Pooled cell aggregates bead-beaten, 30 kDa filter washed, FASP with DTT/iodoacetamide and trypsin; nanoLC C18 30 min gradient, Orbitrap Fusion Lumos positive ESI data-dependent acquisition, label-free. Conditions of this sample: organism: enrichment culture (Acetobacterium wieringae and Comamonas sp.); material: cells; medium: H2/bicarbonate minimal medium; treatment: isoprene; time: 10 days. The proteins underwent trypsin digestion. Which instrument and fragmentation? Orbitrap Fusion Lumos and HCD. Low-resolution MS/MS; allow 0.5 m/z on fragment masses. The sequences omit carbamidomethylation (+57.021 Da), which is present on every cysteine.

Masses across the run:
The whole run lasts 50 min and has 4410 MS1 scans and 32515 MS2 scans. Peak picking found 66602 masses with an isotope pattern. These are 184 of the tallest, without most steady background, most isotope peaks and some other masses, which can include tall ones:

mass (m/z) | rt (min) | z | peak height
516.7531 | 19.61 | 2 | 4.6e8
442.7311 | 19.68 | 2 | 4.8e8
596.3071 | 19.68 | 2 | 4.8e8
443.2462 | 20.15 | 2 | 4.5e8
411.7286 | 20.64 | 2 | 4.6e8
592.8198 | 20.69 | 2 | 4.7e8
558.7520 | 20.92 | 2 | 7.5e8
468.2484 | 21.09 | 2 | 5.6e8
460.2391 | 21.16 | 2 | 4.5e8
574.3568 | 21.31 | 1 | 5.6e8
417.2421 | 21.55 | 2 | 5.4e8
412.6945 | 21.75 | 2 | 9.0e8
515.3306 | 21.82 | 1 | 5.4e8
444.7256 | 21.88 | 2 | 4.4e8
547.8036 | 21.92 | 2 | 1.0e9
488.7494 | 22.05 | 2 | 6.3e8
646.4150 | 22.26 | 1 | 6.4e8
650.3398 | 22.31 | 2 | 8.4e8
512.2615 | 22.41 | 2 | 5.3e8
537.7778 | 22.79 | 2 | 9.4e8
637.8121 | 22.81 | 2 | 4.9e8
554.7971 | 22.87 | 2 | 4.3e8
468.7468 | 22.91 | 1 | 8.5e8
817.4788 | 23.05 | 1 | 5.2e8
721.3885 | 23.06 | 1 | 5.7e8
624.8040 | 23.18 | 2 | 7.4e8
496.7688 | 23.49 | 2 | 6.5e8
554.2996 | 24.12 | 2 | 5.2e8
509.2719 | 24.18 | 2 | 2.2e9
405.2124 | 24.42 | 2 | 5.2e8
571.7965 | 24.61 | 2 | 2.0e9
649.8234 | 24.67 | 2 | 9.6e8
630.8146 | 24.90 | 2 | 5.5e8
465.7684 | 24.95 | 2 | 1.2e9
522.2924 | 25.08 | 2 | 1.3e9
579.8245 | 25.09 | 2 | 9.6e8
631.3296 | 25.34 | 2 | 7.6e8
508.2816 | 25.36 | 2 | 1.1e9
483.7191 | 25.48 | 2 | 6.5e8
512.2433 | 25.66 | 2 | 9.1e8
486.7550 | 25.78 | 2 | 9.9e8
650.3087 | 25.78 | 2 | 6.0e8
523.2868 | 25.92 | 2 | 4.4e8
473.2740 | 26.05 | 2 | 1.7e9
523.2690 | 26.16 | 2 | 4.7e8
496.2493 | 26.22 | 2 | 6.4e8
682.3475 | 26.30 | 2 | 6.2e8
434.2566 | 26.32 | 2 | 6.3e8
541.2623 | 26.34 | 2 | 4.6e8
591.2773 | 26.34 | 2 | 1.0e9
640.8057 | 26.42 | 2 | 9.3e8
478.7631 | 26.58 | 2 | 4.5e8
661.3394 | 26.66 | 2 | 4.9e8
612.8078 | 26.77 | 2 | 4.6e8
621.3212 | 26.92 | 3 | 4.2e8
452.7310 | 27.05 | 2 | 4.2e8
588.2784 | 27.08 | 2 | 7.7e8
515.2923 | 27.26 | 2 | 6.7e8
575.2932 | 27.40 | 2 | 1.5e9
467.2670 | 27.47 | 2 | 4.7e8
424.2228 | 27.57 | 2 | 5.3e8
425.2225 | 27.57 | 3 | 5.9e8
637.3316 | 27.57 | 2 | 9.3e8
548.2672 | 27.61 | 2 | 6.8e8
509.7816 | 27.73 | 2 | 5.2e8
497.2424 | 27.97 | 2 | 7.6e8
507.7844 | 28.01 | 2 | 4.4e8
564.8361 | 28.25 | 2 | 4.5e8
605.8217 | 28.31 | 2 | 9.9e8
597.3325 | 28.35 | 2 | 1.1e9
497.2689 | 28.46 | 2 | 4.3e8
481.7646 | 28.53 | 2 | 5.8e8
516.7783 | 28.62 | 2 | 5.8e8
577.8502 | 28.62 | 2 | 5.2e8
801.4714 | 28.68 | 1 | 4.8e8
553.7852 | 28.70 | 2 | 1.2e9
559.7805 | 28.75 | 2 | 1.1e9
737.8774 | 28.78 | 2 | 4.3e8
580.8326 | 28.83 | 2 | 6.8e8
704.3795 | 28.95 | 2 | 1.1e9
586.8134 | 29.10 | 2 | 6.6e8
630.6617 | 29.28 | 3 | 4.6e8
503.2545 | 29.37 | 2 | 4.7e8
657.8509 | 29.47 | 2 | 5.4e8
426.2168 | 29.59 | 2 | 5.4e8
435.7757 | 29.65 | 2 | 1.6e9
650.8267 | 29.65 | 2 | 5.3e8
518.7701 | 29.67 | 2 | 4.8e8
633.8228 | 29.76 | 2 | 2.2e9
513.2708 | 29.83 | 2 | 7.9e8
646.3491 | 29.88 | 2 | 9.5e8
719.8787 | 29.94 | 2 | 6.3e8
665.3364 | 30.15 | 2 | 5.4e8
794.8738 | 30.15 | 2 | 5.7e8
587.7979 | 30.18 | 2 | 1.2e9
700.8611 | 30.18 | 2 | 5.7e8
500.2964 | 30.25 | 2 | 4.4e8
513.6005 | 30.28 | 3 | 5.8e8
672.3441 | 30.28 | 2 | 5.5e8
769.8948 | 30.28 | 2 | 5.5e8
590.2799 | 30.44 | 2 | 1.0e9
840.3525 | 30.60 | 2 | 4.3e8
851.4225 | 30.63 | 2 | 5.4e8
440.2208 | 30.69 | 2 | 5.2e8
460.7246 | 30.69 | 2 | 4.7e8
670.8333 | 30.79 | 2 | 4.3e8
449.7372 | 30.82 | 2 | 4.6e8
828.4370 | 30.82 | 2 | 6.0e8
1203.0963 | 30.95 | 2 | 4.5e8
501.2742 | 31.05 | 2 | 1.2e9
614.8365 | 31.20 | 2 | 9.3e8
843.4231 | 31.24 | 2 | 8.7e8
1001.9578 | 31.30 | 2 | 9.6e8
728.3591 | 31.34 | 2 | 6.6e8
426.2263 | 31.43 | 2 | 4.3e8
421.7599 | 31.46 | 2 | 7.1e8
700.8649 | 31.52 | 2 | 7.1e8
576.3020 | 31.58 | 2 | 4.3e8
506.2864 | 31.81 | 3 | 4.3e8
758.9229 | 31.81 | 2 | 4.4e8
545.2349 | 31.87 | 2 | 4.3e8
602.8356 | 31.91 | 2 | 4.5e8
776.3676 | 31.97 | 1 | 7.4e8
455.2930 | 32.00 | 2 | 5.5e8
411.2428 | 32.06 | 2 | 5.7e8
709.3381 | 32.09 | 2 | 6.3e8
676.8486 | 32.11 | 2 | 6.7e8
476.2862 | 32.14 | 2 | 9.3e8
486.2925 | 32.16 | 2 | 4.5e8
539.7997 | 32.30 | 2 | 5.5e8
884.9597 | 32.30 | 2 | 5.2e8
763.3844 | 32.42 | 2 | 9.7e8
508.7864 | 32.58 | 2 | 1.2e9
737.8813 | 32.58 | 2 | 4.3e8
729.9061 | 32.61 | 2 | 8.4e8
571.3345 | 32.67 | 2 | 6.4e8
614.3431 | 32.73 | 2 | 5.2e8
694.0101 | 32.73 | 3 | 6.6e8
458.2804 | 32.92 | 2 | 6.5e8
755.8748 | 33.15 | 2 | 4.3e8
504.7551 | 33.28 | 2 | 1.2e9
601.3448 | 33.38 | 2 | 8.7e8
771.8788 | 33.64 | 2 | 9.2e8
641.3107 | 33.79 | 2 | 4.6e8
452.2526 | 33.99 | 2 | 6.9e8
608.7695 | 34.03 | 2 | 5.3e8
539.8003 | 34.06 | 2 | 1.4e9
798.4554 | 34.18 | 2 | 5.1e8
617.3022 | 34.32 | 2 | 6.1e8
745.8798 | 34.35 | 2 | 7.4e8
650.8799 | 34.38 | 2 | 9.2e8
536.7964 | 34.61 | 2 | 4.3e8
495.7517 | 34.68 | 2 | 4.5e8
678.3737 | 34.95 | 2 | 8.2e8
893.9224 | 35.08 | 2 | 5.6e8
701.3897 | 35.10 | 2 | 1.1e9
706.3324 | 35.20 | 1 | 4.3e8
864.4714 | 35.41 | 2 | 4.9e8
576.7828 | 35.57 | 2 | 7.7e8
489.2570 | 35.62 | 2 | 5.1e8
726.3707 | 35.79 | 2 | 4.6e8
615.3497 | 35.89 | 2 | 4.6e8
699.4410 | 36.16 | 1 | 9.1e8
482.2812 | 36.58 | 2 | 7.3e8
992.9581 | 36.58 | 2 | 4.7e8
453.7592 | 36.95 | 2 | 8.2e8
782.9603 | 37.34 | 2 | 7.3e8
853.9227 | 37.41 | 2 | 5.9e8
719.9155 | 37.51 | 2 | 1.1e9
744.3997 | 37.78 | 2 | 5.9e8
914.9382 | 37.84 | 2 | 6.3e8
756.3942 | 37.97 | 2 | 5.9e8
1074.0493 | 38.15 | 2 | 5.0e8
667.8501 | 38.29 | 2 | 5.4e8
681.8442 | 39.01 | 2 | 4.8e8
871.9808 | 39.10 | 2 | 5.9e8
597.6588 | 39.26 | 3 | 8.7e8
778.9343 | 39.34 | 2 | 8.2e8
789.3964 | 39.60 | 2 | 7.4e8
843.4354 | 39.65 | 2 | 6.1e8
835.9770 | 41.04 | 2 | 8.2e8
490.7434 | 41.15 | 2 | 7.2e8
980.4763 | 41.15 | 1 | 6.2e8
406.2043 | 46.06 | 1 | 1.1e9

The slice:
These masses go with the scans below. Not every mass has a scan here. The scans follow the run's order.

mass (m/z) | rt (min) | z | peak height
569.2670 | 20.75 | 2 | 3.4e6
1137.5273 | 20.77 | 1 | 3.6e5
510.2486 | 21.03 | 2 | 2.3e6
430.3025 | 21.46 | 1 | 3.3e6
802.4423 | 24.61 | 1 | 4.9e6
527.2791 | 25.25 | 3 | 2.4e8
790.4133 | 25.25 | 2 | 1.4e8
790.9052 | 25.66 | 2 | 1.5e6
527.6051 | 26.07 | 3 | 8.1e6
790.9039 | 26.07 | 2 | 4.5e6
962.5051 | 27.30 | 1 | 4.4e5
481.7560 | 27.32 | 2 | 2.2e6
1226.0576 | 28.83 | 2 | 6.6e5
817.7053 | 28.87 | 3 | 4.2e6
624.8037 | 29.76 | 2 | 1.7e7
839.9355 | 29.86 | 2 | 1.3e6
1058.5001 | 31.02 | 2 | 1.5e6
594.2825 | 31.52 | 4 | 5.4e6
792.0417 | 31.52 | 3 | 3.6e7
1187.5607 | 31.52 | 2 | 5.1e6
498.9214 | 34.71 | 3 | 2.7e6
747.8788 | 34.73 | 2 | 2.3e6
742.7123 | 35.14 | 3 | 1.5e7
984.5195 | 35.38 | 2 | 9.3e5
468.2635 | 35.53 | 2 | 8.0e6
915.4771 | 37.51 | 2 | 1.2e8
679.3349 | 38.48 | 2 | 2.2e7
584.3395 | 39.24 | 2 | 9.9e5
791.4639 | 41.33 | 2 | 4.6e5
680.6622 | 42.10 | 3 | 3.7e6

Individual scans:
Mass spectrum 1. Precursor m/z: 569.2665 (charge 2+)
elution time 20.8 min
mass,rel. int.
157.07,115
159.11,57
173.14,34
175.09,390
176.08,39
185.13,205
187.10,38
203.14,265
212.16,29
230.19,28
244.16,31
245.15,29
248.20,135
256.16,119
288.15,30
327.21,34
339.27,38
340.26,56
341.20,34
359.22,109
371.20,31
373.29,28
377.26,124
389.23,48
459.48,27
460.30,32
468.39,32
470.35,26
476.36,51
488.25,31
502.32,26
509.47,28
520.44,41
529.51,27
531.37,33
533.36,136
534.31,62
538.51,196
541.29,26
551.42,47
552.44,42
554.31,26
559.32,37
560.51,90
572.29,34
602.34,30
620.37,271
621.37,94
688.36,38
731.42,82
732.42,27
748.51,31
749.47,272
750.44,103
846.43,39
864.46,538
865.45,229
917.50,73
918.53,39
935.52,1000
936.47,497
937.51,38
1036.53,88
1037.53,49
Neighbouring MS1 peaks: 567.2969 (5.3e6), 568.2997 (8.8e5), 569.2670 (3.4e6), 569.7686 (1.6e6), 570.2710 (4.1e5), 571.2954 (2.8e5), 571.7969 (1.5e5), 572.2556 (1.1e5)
ID: TTADESGVETK
Posterior probability: 99%
Fragment assignments: 935.52 [y9], 864.46 [y8], 936.47 [y9 M+1], 175.09 [a2], 749.47 [y7], 620.37 [y6], 203.14 [b2], 865.45 [y8 M+1], 185.13 [b2-H2O], 533.36 [y5], 248.20 [y2], 377.26 [y3], 256.16 [b3-H2O], 359.22 [y3-H2O], 750.44 [y7 M+1], 621.37 [y6 M+1], 560.51 [parent-H2O^2], 1036.53 [y10], 731.42 [y7-H2O], 917.50 [y9-H2O], 534.31 [y5 M+1], 476.36 [y4], 1037.53 [y10 M+1], 389.23 [b4], 846.43 [y8-H2O], 468.39 [y9^2], 371.20 [b4-H2O], 602.34 [y6-H2O], 230.19 [y2-H2O]

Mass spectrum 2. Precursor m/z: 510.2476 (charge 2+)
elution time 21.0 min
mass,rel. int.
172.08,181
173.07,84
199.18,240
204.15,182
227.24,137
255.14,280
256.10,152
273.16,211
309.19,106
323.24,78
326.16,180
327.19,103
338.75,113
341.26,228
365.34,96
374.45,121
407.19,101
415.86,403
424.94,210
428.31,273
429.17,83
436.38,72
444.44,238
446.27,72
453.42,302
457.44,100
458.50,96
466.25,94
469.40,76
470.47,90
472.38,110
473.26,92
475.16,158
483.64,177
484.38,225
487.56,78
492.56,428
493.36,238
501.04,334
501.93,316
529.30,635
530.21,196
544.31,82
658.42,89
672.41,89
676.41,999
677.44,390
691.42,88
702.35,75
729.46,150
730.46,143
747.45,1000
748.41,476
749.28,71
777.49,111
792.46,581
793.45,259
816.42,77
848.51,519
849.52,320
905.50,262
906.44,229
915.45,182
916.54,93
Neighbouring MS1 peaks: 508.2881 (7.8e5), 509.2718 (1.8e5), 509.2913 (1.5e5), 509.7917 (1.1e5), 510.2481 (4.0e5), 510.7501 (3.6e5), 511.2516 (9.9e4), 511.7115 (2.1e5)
ID: NGTAFTSHGK
Posterior probability: 99%
Fragment assignments: 747.45 [y7], 676.41 [y6], 529.30 [y5], 848.51 [y8], 748.41 [y7 M+1], 677.44 [y6 M+1], 501.04 [parent-H2O^2], 849.52 [y8 M+1], 453.42 [y9^2], 255.14 [b3-H2O], 428.31 [y4], 905.50 [y9], 341.26 [y3], 273.16 [b3], 424.94 [y8^2], 530.21 [y5 M+1], 204.15 [y2], 172.08 [b2], 326.16 [b4-H2O], 729.46 [y7-H2O], 374.45 [y7^2], 338.75 [y6^2], 658.42 [y6-H2O], 429.17 [y4 M+1], 323.24 [y3-H2O], 816.42 [b8]

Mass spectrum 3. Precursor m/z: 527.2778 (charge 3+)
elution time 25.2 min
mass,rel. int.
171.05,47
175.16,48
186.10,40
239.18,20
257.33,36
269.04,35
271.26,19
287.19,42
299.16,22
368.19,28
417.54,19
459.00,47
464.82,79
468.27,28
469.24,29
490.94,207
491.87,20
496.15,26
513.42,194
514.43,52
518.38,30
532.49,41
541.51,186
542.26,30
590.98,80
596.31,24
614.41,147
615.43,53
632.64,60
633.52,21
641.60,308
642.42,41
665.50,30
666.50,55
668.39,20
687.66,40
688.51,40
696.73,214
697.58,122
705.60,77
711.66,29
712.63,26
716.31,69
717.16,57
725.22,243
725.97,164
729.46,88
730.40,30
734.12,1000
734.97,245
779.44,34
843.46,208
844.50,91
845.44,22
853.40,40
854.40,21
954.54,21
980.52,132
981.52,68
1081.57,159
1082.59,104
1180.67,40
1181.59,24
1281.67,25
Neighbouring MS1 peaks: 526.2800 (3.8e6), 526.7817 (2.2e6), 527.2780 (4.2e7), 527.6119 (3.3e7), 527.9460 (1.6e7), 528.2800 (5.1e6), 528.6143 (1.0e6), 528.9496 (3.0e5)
ID: IGQTVTHNDTPQIR
Posterior probability: 99%
Fragment assignments: 734.12 [y13^2], 641.60 [y11^2], 725.22 [y13-H2O^2 or y13-NH3^2], 696.73 [y12-H2O^2 or y12-NH3^2], 843.46 [y7], 490.94 [y8^2], 513.42 [y4], 541.51 [y9^2], 1081.57 [y9], 614.41 [y5], 980.52 [y8], 1082.59 [y9 M+1], 844.50 [y7 M+1], 729.46 [y6], 590.98 [y10^2], 705.60 [y12^2], 981.52 [y8 M+1], 615.43 [y5 M+1], 514.43 [y4 M+1], 175.16 [y1], 171.05 [b2], 1180.67 [y10], 257.33 [y4^2], 730.40 [y6 M+1], 1281.67 [y11], 1181.59 [y10 M+1], 596.31 [y5-H2O], 299.16 [b3]

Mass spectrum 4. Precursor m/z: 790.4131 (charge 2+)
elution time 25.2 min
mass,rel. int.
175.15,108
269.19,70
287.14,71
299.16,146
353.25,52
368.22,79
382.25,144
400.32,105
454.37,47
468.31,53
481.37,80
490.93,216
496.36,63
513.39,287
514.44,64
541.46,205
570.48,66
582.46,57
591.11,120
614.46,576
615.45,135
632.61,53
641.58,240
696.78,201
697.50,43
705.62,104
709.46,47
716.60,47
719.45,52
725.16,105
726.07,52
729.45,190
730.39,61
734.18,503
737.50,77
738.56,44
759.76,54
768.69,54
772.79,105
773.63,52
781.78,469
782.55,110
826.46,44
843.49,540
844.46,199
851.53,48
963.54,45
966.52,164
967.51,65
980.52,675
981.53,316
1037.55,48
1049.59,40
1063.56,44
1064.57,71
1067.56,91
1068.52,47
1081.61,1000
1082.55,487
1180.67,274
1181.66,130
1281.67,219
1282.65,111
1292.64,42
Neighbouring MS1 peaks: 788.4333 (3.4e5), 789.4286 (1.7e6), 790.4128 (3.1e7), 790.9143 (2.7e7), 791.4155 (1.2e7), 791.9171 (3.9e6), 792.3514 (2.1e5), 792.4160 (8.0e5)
Same neutral mass as scan 3, in a different charge state and at about the same time. Shared peaks include that scan's y9, y9^2, y10, y10^2, y11, y11^2, y12^2 and y13^2.
ID: IGQTVTHNDTPQIR
Posterior probability: 99%
Fragment assignments: 1081.61 [y9], 980.52 [y8], 614.46 [y5], 843.49 [y7], 734.18 [y13^2], 1082.55 [y9 M+1], 781.78 [parent-H2O^2], 981.53 [y8 M+1], 513.39 [y4], 1180.67 [y10], 641.58 [y11^2], 1281.67 [y11], 490.93 [y8^2], 541.46 [y9^2], 844.46 [y7 M+1], 729.45 [y6], 966.52 [b9], 299.16 [b3], 382.25 [b4-H2O], 615.45 [y5 M+1], 1181.66 [y10 M+1], 591.11 [y10^2], 1282.65 [y11 M+1], 175.15 [y1], 400.32 [b4], 725.16 [y13-H2O^2], 705.62 [y12^2], 1067.56 [b10], 481.37 [b5-H2O], 737.50 [b7], 1064.57 [y9-NH3], 967.51 [b9 M+1], 514.44 [y4 M+1], 496.36 [y4-NH3], 730.39 [y6 M+1], 582.46 [b6-H2O], 719.45 [b7-H2O], 851.53 [b8], 1068.52 [b10 M+1], 709.46 [a7], 963.54 [y8-NH3], 826.46 [y7-NH3], 738.56 [b7 M+1], 1063.56 [y9-H2O], 1292.64 [b12], 1049.59 [b10-H2O]

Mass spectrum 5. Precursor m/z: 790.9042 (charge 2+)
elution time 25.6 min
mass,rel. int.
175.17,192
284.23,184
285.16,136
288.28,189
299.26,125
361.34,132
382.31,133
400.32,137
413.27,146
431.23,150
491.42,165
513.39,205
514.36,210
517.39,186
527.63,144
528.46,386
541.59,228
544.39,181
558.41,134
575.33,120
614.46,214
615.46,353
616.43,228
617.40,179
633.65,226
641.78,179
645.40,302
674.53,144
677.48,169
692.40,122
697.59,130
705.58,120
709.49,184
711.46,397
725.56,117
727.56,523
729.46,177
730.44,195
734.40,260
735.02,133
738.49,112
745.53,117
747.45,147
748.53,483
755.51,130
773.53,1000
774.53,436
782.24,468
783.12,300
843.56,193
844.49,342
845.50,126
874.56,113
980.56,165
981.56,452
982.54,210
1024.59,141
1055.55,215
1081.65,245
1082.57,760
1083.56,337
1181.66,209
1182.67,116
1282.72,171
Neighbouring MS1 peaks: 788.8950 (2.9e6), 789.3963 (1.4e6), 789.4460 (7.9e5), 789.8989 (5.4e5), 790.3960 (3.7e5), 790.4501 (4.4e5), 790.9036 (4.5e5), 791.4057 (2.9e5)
Relative to scan 4, the neutral mass is about 0.98 Da heavier. The peaks in common include scan 4's b3, b4, y1, y4, y5, y6, y8^2 and y13^2.
ID: IGQTVTHN[Deamidated]DTPQIR
Posterior probability: 55%
Next best: IGQTVTHNDTPQ[Deamidated]IR (confidence 40%)
Too few site-determining ions to place the modification firmly.
Fragment assignments for the leading candidate: 1082.57 [y9], 782.24 [parent-H2O^2], 981.56 [y8], 711.46 [y6-H2O], 844.49 [y7], 1083.56 [y9 M+1], 734.40 [y13^2], 614.46 [y5], 982.54 [y8 M+1], 1181.66 [y10], 513.39 [y4], 175.17 [y1], 288.28 [y2], 709.49 [a7], 729.46 [y6], 1282.72 [y11], 491.42 [y8^2], 400.32 [b4], 382.31 [b4-H2O], 845.50 [y7 M+1], 299.26 [b3], 1182.67 [y10 M+1]

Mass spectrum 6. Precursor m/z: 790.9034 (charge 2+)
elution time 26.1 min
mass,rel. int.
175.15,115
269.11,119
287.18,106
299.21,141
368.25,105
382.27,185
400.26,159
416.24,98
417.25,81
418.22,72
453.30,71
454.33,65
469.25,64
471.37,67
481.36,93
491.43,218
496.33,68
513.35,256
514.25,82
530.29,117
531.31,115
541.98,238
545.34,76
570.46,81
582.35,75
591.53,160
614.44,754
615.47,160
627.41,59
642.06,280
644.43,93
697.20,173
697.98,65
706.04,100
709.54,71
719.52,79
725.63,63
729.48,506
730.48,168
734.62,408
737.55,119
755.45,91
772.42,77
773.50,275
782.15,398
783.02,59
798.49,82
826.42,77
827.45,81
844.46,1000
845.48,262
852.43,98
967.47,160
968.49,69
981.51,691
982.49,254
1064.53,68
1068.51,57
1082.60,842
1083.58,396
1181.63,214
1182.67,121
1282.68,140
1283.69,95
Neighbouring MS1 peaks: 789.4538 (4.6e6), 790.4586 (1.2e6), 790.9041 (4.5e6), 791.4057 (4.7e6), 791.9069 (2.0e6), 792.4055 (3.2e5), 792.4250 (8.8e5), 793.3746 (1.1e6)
Against scan 4, this peptide measures about 0.98 Da heavier. Shared peaks include scan 4's y4, y5, y6, y8^2, y10^2, y11^2, y12^2 and y13^2.
ID: IGQTVTHN[Deamidated]DTPQIR
Posterior probability: 98%
Fragment assignments: 844.46 [y7], 1082.60 [y9], 614.44 [y5], 981.51 [y8], 729.48 [y6], 734.62 [y13^2], 782.15 [parent-H2O^2], 1083.58 [y9 M+1], 642.06 [y11^2], 845.48 [y7 M+1], 513.35 [y4], 982.49 [y8 M+1], 541.98 [y9^2], 491.43 [y8^2], 1181.63 [y10], 382.27 [b4-H2O], 730.48 [y6 M+1], 591.53 [y10^2], 967.47 [b9], 615.47 [y5 M+1], 400.26 [b4], 299.21 [b3], 1282.68 [y11], 1182.67 [y10 M+1], 737.55 [b7], 175.15 [y1], 706.04 [y12^2], 852.43 [b8], 416.24 [y3], 1283.69 [y11 M+1], 481.36 [b5-H2O], 514.25 [y4 M+1], 827.45 [y7-NH3], 719.52 [b7-H2O], 826.42 [y7-H2O], 582.35 [b6-H2O], 968.49 [b9 M+1], 1064.53 [y9-H2O], 496.33 [y4-NH3], 471.37 [a5], 725.63 [y13-H2O^2], 1068.51 [b10]

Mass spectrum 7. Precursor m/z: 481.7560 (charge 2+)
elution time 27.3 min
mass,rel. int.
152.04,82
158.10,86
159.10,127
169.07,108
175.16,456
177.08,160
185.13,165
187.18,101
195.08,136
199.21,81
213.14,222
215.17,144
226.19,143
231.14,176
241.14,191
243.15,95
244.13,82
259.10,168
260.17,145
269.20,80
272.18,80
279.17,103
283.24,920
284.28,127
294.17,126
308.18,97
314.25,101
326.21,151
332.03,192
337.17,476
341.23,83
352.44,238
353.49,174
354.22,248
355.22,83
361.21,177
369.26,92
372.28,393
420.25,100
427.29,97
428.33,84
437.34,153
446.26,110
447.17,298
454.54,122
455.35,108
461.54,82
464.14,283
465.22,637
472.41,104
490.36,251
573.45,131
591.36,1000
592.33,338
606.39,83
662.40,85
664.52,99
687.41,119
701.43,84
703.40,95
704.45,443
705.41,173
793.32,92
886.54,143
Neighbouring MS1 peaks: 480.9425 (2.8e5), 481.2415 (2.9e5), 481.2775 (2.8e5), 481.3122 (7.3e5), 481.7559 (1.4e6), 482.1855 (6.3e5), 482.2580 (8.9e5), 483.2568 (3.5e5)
ID: EEITETLK
Posterior probability: 90%
Fragment assignments: 591.36 [y5], 704.45 [y6], 372.28 [b3], 592.33 [y5 M+1], 490.36 [y4], 354.22 [b3-H2O], 241.14 [b2-H2O], 361.21 [y3], 231.14 [a2], 705.41 [y6 M+1], 259.10 [b2], 687.41 [y6-NH3], 243.15 [y2-NH3], 703.40 [b6], 355.22 [b3-H2O M+1]

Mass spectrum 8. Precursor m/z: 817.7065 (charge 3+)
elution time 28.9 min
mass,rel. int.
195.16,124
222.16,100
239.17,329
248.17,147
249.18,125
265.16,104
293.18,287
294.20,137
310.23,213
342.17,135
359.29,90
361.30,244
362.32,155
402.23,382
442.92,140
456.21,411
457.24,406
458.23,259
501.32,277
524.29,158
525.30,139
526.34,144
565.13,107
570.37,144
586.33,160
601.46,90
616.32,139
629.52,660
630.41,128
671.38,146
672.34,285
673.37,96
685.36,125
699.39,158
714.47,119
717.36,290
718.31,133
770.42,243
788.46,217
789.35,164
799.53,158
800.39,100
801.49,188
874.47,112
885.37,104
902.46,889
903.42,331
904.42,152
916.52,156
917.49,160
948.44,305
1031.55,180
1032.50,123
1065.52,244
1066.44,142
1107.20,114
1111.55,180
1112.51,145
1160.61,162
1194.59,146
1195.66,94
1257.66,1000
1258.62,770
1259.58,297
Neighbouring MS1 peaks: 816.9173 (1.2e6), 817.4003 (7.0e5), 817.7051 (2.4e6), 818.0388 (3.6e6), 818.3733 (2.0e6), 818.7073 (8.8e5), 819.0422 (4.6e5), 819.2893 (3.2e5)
ID: THYVDTANYEPEDTTKFEYK
Posterior probability: 99%
Fragment assignments: 1257.66 [y10], 902.46 [b8], 1258.62 [y10 M+1], 629.52 [y10^2], 402.23 [b3], 903.42 [b8 M+1], 239.17 [b2], 717.36 [b6], 293.18 [y2-NH3], 501.32 [b4], 1065.52 [b9], 770.42 [b7-H2O], 788.46 [b7], 310.23 [y2], 1031.55 [y8], 1160.61 [y9], 586.33 [y4], 699.39 [b6-H2O], 916.52 [y7], 1194.59 [b10], 1066.44 [b9 M+1], 616.32 [b5], 718.31 [b6 M+1], 1032.50 [y8 M+1], 714.47 [y5], 1107.20 [y18^2], 874.47 [a8], 1195.66 [b10 M+1], 359.29 [b6^2]

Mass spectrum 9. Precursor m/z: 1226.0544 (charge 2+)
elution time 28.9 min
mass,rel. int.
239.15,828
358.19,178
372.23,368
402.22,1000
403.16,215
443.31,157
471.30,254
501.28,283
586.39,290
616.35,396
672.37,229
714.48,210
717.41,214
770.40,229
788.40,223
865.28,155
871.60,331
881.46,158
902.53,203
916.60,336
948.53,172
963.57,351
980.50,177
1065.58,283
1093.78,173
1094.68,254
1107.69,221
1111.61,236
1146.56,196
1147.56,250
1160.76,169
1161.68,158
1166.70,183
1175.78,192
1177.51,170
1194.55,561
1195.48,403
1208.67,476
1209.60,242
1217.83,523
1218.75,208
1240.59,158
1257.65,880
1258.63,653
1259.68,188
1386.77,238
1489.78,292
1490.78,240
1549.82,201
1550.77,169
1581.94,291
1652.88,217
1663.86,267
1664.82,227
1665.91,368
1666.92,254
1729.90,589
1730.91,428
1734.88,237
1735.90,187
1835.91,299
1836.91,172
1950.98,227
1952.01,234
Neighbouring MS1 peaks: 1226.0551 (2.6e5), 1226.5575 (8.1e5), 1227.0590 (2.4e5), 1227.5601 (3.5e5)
Same neutral mass as scan 8, in a different charge state and at about the same time. The peaks in common include scan 8's b8, b9, b10, y4, y5, y7, y9 and y10.
ID: THYVDTANYEPEDTTKFEYK
Posterior probability: 99%
Fragment assignments: 402.22 [b3], 1257.65 [y10], 239.15 [b2], 1258.63 [y10 M+1], 1194.55 [b10], 1195.48 [b10 M+1], 616.35 [b5], 916.60 [y7], 1835.91 [y15], 586.39 [y4], 1065.58 [b9], 501.28 [b4], 1663.86 [y13], 1386.77 [y11], 1734.88 [y14], 1952.01 [y16 M+1], 770.40 [b7-H2O], 1664.82 [y13 M+1], 1950.98 [y16], 788.40 [b7], 403.16 [b3 M+1], 717.41 [b6], 714.48 [y5], 902.53 [b8], 1549.82 [y12], 1175.78 [y19^2], 1735.90 [y14 M+1], 1836.91 [y15 M+1], 1177.51 [b10-NH3], 1160.76 [y9], 1550.77 [y12 M+1], 1240.59 [y10-NH3]

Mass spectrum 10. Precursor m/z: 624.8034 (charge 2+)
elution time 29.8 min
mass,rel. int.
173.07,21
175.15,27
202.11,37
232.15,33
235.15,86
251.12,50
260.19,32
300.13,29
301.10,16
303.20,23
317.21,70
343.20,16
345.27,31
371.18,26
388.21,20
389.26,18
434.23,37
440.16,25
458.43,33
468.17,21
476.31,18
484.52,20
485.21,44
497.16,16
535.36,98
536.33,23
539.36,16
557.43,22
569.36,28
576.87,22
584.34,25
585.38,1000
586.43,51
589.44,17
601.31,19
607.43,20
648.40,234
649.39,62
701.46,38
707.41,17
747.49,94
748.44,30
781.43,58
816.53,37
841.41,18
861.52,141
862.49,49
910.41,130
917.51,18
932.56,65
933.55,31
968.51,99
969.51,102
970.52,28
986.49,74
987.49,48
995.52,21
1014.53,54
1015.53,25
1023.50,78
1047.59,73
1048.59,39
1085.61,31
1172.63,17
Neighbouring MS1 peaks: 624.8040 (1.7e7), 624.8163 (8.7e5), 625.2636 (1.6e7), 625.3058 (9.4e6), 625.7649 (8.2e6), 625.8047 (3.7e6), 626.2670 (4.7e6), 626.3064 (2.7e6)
ID: SNDANVLTMGAR
Posterior probability: 99%
Fragment assignments: 648.40 [y6], 861.52 [y8], 535.36 [y5], 747.49 [y7], 986.49 [b10-NH3], 1047.59 [y10], 317.21 [b3], 932.56 [y9], 649.39 [y6 M+1], 862.49 [y8 M+1], 987.49 [b10-NH3 M+1], 485.21 [b5-NH3], 1048.59 [y10 M+1], 202.11 [b2], 434.23 [y4], 933.55 [y9 M+1], 748.44 [y7 M+1], 300.13 [b3-NH3], 175.15 [y1], 371.18 [b4-NH3], 584.34 [b6-NH3], 303.20 [y3], 536.33 [y5 M+1], 388.21 [b4], 601.31 [b6]

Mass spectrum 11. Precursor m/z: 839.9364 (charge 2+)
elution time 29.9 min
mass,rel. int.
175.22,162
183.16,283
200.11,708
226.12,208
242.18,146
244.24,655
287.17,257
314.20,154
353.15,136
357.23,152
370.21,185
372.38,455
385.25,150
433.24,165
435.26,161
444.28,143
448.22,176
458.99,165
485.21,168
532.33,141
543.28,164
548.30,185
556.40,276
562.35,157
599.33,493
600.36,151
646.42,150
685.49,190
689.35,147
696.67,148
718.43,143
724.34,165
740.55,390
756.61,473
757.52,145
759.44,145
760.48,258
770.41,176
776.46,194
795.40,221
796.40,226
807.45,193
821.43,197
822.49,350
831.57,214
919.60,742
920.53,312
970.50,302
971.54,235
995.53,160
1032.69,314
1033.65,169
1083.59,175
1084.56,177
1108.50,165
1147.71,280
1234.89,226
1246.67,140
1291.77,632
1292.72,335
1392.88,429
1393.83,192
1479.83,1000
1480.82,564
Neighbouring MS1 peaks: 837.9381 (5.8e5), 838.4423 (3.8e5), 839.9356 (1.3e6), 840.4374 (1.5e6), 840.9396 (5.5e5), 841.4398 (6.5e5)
ID: AQSTGSDLYAEALKPK
Posterior probability: 99%
Fragment assignments: 1479.83 [y14], 919.60 [y8], 200.11 [b2], 244.24 [y2], 1291.77 [y12], 1480.82 [y14 M+1], 756.61 [y7], 372.38 [y3], 1392.88 [y13], 740.55 [y14^2], 1292.72 [y12 M+1], 1032.69 [y9], 920.53 [y8 M+1], 183.16 [b2-NH3], 1147.71 [y10], 556.40 [y5], 760.48 [b8], 287.17 [b3], 1393.83 [y13 M+1], 685.49 [y6], 370.21 [b4-H2O], 1033.65 [y9 M+1], 646.42 [y12^2], 757.52 [y7 M+1], 718.43 [b14^2], 532.33 [b6]

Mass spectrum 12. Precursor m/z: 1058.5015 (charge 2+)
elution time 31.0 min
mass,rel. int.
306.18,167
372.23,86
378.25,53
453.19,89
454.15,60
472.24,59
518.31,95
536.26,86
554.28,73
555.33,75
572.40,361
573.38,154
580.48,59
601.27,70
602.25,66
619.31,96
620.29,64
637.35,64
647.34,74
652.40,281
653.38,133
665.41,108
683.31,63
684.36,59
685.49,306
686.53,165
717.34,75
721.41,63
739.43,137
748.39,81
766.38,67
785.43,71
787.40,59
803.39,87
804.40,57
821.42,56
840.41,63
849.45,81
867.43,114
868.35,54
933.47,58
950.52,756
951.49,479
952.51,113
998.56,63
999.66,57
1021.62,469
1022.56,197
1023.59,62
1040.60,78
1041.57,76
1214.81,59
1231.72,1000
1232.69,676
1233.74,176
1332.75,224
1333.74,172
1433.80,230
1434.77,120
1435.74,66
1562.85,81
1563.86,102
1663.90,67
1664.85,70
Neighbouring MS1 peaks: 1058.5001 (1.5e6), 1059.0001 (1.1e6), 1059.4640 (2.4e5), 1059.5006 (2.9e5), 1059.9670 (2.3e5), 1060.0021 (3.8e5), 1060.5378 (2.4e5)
ID: TGM[Oxidation]FTETTPIAPNSPYSASK
Posterior probability: 99%
Fragment assignments: 1231.72 [y12], 950.52 [y9], 1232.69 [y12 M+1], 951.49 [y9 M+1], 1021.62 [y10], 652.40 [y6], 1433.80 [y14], 1332.75 [y13], 1022.56 [y10 M+1], 1333.74 [y13 M+1], 306.18 [b3], 739.43 [y7], 653.38 [y6 M+1], 1434.77 [y14 M+1], 867.43 [b8-H2O], 665.41 [b6-H2O], 453.19 [b4], 536.26 [b5-H2O], 1562.85 [y15], 555.33 [y5], 717.34 [y14^2], 554.28 [b5], 1664.85 [y16 M+1], 1663.90 [y16], 766.38 [b7-H2O], 683.31 [b6], 721.41 [y7-H2O], 1214.81 [y12-NH3], 933.47 [y9-NH3], 868.35 [b8-H2O M+1]

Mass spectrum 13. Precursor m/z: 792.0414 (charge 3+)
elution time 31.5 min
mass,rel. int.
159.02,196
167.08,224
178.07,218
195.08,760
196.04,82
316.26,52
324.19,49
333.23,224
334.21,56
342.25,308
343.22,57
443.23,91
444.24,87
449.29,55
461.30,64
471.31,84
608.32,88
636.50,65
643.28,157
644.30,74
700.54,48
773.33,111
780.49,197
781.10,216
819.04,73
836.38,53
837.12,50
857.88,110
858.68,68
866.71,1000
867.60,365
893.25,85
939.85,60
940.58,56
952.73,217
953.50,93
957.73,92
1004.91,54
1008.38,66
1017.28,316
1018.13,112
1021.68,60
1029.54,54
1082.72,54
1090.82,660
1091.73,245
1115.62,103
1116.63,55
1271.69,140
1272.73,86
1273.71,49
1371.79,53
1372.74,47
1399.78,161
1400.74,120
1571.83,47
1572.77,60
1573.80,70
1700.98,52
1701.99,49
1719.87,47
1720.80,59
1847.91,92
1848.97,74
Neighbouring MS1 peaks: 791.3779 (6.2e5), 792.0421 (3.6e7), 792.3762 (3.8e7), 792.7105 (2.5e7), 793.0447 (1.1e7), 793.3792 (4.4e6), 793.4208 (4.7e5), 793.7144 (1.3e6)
ID: GHFEGDPTVYRPEGELEQWK
Posterior probability: 99%
Fragment assignments: 866.71 [y14^2], 195.08 [b2], 1090.82 [y18^2], 1017.28 [y17^2], 342.25 [b3], 333.23 [y2], 167.08 [a2], 178.07 [b2-NH3], 952.73 [y16^2], 159.02 [W immonium], 643.28 [b6], 1271.69 [y10], 773.33 [y19^3], 857.88 [y14-NH3^2 or y14-H2O^2], 1115.62 [y9], 957.73 [b17^2], 443.23 [y3-H2O or a4], 1272.73 [y10 M+1], 893.25 [b16^2], 471.31 [b4], 644.30 [b6 M+1], 636.50 [y10^2], 461.30 [y3], 1021.68 [b18^2], 940.58 [b9], 1116.63 [y9 M+1], 836.38 [b15^2], 316.26 [y2-NH3], 324.19 [b3-H2O]

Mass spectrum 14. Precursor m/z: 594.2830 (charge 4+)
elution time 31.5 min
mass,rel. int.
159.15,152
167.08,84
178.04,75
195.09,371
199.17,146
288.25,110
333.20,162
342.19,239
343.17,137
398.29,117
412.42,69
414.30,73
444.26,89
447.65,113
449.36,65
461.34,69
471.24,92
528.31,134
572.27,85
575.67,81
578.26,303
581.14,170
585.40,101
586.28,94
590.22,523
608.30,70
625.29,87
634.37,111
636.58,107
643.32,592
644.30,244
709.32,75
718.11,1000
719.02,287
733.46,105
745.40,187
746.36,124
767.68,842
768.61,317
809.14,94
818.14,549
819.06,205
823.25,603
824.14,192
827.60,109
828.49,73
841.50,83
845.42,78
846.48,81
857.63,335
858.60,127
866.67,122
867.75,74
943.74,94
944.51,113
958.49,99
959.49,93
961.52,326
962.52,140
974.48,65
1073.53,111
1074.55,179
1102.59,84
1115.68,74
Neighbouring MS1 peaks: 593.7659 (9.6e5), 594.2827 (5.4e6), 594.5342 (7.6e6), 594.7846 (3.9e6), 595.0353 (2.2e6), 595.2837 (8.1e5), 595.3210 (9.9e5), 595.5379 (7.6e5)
The same neutral mass as scan 13, at another charge and at about the same time. Recurring here: that scan's b3, b4, b6, y2, y3, y9, y10^2 and y14^2.
ID: GHFEGDPTVYRPEGELEQWK
Posterior probability: 99%
Fragment assignments: 718.11 [y11^2], 767.68 [y12^2], 643.32 [b6], 818.14 [y13^2], 590.22 [y4], 195.09 [b2], 857.63 [y14-H2O^2], 578.26 [y14^3], 644.30 [b6 M+1], 342.19 [b3], 333.20 [y2], 159.15 [W immonium], 528.31 [b5], 866.67 [y14^2], 827.60 [b15-H2O^2], 636.58 [y10^2], 471.24 [b4], 444.26 [y3-NH3], 625.29 [b6-H2O], 167.08 [a2 or y2^2], 841.50 [b8], 178.04 [b2-NH3], 1115.68 [y9], 461.34 [y3]

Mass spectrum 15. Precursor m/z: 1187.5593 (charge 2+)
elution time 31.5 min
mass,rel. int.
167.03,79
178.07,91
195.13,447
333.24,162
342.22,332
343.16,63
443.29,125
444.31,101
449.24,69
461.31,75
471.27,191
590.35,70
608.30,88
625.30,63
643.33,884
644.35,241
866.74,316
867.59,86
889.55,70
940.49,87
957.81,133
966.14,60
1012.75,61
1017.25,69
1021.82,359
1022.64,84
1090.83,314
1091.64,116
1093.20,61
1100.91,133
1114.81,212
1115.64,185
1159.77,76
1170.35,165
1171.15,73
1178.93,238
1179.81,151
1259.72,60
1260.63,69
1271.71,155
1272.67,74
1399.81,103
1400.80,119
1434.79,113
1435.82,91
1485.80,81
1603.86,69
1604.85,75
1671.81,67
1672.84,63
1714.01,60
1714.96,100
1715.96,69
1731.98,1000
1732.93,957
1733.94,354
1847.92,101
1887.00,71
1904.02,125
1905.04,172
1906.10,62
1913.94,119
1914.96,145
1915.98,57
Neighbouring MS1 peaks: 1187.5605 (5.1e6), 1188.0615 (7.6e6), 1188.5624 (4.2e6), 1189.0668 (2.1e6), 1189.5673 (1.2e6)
Same neutral mass as scan 14, at another charge and at about the same time. Shared peaks include scan 14's b3, b4, b6, y2, y3, y4, y9 and y14^2.
ID: GHFEGDPTVYRPEGELEQWK
Posterior probability: 99%
Fragment assignments: 1731.98 [y14], 1732.93 [y14 M+1], 643.33 [b6], 195.13 [b2], 1021.82 [b18^2], 342.22 [b3], 866.74 [y14^2], 1090.83 [y18^2], 644.35 [b6 M+1], 1178.93 [parent-H2O^2], 1114.81 [b19^2], 471.27 [b4], 1115.64 [y9], 1905.04 [y16 M+1], 333.24 [y2], 1271.71 [y10], 1914.96 [b17 M+1], 443.29 [a4 or y3-H2O], 1904.02 [y16], 1913.94 [b17], 1434.79 [y11], 1714.96 [y14-NH3], 1435.82 [y11 M+1], 940.49 [b9], 1485.80 [b13], 167.03 [a2], 461.31 [y3], 1272.67 [y10 M+1], 1887.00 [y16-NH3], 889.55 [y7], 590.35 [y4], 1017.25 [y17^2], 1715.96 [y14-NH3 M+1], 1671.81 [b15], 1672.84 [b15 M+1], 625.30 [b6-H2O], 1259.72 [b11], 1714.01 [y14-H2O]

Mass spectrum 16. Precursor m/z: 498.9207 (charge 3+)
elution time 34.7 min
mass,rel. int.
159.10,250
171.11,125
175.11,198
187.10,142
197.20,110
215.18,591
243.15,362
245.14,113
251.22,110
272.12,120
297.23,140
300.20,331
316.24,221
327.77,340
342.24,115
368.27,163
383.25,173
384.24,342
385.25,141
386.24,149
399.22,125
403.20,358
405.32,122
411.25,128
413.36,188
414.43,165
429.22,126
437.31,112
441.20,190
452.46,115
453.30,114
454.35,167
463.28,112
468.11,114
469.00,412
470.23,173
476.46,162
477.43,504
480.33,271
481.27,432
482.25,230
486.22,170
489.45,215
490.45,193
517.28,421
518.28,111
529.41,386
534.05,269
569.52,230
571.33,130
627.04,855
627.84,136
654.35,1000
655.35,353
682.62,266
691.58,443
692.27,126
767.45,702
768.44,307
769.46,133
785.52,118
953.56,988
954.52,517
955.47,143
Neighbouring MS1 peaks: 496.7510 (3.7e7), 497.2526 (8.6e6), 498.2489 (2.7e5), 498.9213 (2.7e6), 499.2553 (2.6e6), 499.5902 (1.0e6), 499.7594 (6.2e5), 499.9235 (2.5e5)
ID: LEDAIWLHNPMR
Posterior probability: 99%
Fragment assignments: 654.35 [y5], 953.56 [y7], 627.04 [y10^2], 767.45 [y6], 215.18 [a2], 954.52 [y7 M+1], 477.43 [y7^2], 691.58 [y11^2], 517.28 [y4], 243.15 [b2], 403.20 [y3], 655.35 [y5 M+1], 384.24 [y6^2], 327.77 [y5^2], 768.44 [y6 M+1], 534.05 [y8^2], 159.10 [W immonium], 569.52 [y9^2], 175.11 [y1], 386.24 [y3-NH3], 411.25 [b4-H2O], 429.22 [b4], 518.28 [y4 M+1]

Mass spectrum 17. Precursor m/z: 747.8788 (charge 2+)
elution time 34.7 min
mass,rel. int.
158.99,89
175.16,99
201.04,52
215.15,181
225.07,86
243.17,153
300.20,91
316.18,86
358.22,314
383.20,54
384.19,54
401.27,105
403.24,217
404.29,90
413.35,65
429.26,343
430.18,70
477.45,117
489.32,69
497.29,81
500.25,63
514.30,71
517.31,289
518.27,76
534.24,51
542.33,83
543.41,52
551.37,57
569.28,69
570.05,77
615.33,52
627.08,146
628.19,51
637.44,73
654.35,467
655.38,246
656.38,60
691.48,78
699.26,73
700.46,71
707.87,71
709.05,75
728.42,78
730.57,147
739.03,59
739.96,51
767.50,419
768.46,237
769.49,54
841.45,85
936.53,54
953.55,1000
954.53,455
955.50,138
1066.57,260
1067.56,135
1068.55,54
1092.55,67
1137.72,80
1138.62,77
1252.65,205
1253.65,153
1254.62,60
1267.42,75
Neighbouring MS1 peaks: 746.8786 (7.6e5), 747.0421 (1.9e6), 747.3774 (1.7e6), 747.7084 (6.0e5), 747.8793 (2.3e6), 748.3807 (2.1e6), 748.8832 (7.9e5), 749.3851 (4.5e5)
Same neutral mass as scan 16, in a different charge state and at about the same time. The peaks in common include scan 16's y5, y6, y6^2, y7, y7^2, y9^2, y10^2 and y11^2.
ID: LEDAIWLHNPMR
Posterior probability: 99%
Fragment assignments: 953.55 [y7], 654.35 [y5], 954.53 [y7 M+1], 767.50 [y6], 429.26 [b4], 358.22 [b3], 517.31 [y4], 1066.57 [y8], 655.38 [y5 M+1], 768.46 [y6 M+1], 403.24 [y3], 1252.65 [y10], 215.15 [a2], 243.17 [b2], 1253.65 [y10 M+1], 627.08 [y10^2], 1067.56 [y8 M+1], 477.45 [y7^2], 401.27 [a4], 175.16 [y1], 158.99 [W immonium], 225.07 [b2-H2O], 841.45 [b7], 542.33 [b5], 1137.72 [y9], 691.48 [y11^2], 728.42 [b6], 518.27 [y4 M+1], 514.30 [a5], 430.18 [b4 M+1], 569.28 [y9^2], 1092.55 [b9], 500.25 [y4-NH3], 739.03 [parent-H2O^2], 384.19 [y6^2], 936.53 [y7-NH3]

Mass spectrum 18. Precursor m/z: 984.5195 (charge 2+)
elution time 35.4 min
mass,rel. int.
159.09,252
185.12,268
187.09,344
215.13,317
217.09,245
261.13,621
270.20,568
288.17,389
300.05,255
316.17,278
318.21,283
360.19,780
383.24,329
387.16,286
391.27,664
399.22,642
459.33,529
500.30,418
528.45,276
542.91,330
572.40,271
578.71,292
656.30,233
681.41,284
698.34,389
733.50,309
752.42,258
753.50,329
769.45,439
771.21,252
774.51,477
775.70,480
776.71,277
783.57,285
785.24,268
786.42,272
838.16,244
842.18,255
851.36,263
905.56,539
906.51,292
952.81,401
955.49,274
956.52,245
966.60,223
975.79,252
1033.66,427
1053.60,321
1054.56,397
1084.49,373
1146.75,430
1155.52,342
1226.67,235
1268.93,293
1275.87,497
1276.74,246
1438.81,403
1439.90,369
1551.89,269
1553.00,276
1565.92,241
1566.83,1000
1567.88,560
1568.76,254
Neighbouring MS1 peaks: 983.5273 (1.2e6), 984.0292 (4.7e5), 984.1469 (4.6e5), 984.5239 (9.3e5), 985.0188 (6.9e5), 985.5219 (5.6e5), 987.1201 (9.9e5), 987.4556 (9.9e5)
ID: SETVIYGDKEISLAAPFK
Posterior probability: 99%
Fragment assignments: 391.27 [y3], 399.22 [b4-H2O], 1275.87 [y12], 1438.81 [y13], 1439.90 [y13 M+1], 733.50 [y7], 318.21 [b3], 1553.00 [y14 M+1], 1551.89 [y14], 300.05 [b3-H2O], 1276.74 [y12 M+1], 217.09 [b2], 838.16 [b16^2]

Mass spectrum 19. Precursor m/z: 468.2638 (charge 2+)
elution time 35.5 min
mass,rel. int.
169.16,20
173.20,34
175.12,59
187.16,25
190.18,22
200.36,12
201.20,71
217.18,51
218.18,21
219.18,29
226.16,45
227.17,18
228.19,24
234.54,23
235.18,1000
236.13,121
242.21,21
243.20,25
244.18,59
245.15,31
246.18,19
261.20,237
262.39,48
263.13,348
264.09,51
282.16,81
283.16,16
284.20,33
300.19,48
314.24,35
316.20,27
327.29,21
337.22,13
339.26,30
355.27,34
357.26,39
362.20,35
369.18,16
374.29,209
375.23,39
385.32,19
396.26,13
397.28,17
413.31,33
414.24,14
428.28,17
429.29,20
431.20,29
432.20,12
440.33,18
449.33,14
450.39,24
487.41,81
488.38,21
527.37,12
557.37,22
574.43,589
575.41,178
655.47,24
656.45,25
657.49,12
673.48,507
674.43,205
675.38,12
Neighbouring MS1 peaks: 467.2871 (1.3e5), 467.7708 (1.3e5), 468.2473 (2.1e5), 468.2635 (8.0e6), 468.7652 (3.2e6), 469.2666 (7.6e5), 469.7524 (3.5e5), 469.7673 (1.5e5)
ID: DFVSILNK
Posterior probability: 99%
Fragment assignments: 235.18 [a2], 574.43 [y5], 673.48 [y6], 263.13 [b2], 261.20 [y2], 374.29 [y3], 674.43 [y6 M+1], 575.41 [y5 M+1], 487.41 [y4], 357.26 [y3-NH3], 375.23 [y3 M+1], 362.20 [b3], 431.20 [b4-H2O], 656.45 [y6-NH3], 243.20 [y2-H2O], 655.47 [y6-H2O], 557.37 [y5-NH3], 488.38 [y4 M+1]

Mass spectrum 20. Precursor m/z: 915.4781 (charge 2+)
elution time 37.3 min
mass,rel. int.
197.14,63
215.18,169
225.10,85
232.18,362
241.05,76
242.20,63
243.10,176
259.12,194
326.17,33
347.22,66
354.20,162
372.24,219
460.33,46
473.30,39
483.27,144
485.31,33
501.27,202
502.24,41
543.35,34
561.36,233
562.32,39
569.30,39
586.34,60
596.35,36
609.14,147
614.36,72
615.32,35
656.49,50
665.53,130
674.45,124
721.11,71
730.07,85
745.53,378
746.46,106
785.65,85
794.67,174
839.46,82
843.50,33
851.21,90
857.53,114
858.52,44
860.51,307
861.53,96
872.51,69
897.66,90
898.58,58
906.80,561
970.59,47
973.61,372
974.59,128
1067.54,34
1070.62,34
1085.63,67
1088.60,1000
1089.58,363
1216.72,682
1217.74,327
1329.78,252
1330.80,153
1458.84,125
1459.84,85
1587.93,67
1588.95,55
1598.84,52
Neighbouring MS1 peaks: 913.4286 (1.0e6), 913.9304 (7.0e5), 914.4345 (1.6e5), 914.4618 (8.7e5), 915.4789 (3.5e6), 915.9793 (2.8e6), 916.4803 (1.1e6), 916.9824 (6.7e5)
ID: ELEELKDLDAITLDGR
Posterior probability: 99%
Fragment assignments: 1088.60 [y10], 1216.72 [y11], 906.80 [parent-H2O^2], 745.53 [y7], 973.61 [y9], 1089.58 [y10 M+1], 232.18 [y2], 1217.74 [y11 M+1], 860.51 [y8], 1329.78 [y12], 561.36 [y5], 372.24 [b3], 501.27 [b4], 243.10 [b2], 794.67 [y14^2], 215.18 [a2 or y2-NH3], 354.20 [b3-H2O], 1330.80 [y12 M+1], 609.14 [y11^2], 483.27 [b4-H2O], 665.53 [y12^2], 974.59 [y9 M+1], 1458.84 [y13], 674.45 [y6], 857.53 [b7], 746.46 [y7 M+1], 861.53 [y8 M+1], 851.21 [y15^2], 730.07 [y13^2], 785.65 [y14-H2O^2], 225.10 [b2-H2O], 1459.84 [y13 M+1], 839.46 [b7-H2O], 614.36 [b5], 721.11 [y13-H2O^2], 1085.63 [b9], 1587.93 [y14], 347.22 [y3], 586.34 [a5], 1588.95 [y14 M+1], 1598.84 [b14], 970.59 [b8], 460.33 [y4], 858.52 [b7 M+1], 502.24 [b4 M+1], 473.30 [a4], 562.32 [y5 M+1], 596.35 [b5-H2O], 615.32 [b5 M+1], 1067.54 [b9-H2O], 1070.62 [y10-H2O], 843.50 [y8-NH3]

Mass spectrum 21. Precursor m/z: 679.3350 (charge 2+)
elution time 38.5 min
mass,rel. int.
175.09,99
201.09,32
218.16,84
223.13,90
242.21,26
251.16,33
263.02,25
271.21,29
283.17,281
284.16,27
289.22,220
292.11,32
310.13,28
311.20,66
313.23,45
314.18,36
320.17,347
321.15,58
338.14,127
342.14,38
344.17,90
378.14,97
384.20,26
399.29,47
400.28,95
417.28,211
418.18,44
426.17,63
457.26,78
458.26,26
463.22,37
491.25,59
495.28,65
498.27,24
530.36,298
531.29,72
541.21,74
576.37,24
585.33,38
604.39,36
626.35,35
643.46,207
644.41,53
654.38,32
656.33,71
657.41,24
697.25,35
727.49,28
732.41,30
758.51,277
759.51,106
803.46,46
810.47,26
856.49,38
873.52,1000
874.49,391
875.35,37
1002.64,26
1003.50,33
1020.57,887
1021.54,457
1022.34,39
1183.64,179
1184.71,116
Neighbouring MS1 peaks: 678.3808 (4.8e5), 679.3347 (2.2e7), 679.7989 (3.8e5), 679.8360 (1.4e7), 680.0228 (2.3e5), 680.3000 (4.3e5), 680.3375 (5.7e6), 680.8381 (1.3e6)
ID: SSYFDDILQAAK
Posterior probability: 99%
Fragment assignments: 873.52 [y8], 1020.57 [y9], 1021.54 [y9 M+1], 874.49 [y8 M+1], 320.17 [b3-H2O], 530.36 [y5], 758.51 [y7], 289.22 [y3], 417.28 [y4], 643.46 [y6], 1183.64 [y10], 338.14 [b3], 1184.71 [y10 M+1], 759.51 [y7 M+1], 175.09 [b2], 400.28 [y4-NH3], 218.16 [y2], 457.26 [a4], 531.29 [y5 M+1], 644.41 [y6 M+1], 399.29 [y4-H2O], 418.18 [y4 M+1], 856.49 [y8-NH3], 626.35 [y6-NH3], 697.25 [b6-H2O], 1003.50 [y9-NH3], 201.09 [y2-NH3], 271.21 [y3-H2O], 310.13 [a3], 810.47 [b7-H2O], 1002.64 [y9-H2O]

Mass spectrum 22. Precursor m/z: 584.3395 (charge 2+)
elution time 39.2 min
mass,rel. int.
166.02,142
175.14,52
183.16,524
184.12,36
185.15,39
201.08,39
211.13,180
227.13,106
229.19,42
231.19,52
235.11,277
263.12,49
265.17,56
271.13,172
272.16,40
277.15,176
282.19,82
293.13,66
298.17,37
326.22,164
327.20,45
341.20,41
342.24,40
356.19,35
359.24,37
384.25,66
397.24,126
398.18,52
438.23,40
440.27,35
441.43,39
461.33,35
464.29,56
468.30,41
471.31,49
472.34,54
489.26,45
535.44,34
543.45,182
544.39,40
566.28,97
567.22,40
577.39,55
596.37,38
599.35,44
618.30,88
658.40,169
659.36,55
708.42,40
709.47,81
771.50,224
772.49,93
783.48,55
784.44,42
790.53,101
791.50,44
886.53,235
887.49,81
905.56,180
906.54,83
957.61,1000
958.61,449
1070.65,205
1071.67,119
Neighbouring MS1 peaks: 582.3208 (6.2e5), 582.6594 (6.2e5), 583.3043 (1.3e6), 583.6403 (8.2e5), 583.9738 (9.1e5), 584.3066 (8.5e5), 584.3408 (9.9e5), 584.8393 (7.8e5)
ID: PIADLDALLAR
Posterior probability: 99%
Fragment assignments: 957.61 [y9], 183.16 [a2], 958.61 [y9 M+1], 886.53 [y8], 771.50 [y7], 1070.65 [y10], 543.45 [y5], 211.13 [b2], 658.40 [y6], 397.24 [b4], 1071.67 [y10 M+1], 772.49 [y7 M+1], 282.19 [b3], 887.49 [y8 M+1], 659.36 [y6 M+1], 472.34 [y4], 175.14 [y1], 229.19 [y2-NH3], 341.20 [y3-H2O], 544.39 [y5 M+1], 359.24 [y3]

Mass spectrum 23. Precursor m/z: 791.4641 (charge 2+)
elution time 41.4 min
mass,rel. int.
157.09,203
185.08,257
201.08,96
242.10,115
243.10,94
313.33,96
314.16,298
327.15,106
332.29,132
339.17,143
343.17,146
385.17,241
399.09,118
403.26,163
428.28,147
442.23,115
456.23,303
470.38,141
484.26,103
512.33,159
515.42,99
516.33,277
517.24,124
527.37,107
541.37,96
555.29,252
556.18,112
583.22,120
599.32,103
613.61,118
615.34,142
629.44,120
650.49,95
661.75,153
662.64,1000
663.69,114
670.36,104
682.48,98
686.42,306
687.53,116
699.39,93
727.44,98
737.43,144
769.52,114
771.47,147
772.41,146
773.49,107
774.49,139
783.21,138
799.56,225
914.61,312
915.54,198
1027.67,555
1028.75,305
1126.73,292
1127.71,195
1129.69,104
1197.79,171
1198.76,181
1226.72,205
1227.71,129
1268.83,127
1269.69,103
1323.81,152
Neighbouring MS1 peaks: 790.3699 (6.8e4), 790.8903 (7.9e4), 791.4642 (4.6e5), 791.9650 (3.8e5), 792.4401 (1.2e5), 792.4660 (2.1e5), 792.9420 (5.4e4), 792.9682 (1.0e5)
ID: ALEAAVIDLGIIAGQK
Posterior probability: 99%
Fragment assignments: 1027.67 [y10], 914.61 [y9], 686.42 [y7], 1028.75 [y10 M+1], 456.23 [b5], 314.16 [b3], 1126.73 [y11], 516.33 [y5], 185.08 [b2], 555.29 [b6], 385.17 [b4], 799.56 [y8], 157.09 [a2], 915.54 [y9 M+1], 1127.71 [y11 M+1], 1197.79 [y12], 403.26 [y4], 428.28 [a5], 332.29 [y3], 1268.83 [y13], 517.24 [y5 M+1], 629.44 [y6], 687.53 [y7 M+1], 556.18 [b6 M+1], 527.37 [a6], 1269.69 [y13 M+1], 650.49 [b7-H2O], 699.39 [y14^2]

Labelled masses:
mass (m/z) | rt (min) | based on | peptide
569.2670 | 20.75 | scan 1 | TTADESGVETK
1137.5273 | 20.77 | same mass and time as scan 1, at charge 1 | TTADESGVETK
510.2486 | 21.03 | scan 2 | NGTAFTSHGK
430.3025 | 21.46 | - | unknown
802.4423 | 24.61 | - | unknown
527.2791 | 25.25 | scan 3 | IGQTVTHNDTPQIR
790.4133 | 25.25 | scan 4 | IGQTVTHNDTPQIR
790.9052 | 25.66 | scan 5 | IGQTVTHN[Deamidated]DTPQIR (site uncertain)
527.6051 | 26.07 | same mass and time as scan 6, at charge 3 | IGQTVTHN[Deamidated]DTPQIR
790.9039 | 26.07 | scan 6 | IGQTVTHN[Deamidated]DTPQIR
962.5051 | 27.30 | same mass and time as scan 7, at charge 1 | EEITETLK
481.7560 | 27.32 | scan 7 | EEITETLK
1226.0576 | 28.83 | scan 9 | THYVDTANYEPEDTTKFEYK
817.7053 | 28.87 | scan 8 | THYVDTANYEPEDTTKFEYK
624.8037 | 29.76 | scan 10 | SNDANVLTMGAR
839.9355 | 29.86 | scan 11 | AQSTGSDLYAEALKPK
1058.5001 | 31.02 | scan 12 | TGM[Oxidation]FTETTPIAPNSPYSASK
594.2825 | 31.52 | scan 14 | GHFEGDPTVYRPEGELEQWK
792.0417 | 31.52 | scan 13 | GHFEGDPTVYRPEGELEQWK
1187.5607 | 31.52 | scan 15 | GHFEGDPTVYRPEGELEQWK
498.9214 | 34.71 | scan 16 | LEDAIWLHNPMR
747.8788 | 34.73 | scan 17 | LEDAIWLHNPMR
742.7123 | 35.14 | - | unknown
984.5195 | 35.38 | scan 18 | SETVIYGDKEISLAAPFK
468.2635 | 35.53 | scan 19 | DFVSILNK
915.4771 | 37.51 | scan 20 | ELEELKDLDAITLDGR
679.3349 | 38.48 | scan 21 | SSYFDDILQAAK
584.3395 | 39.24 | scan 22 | PIADLDALLAR
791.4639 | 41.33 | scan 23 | ALEAAVIDLGIIAGQK
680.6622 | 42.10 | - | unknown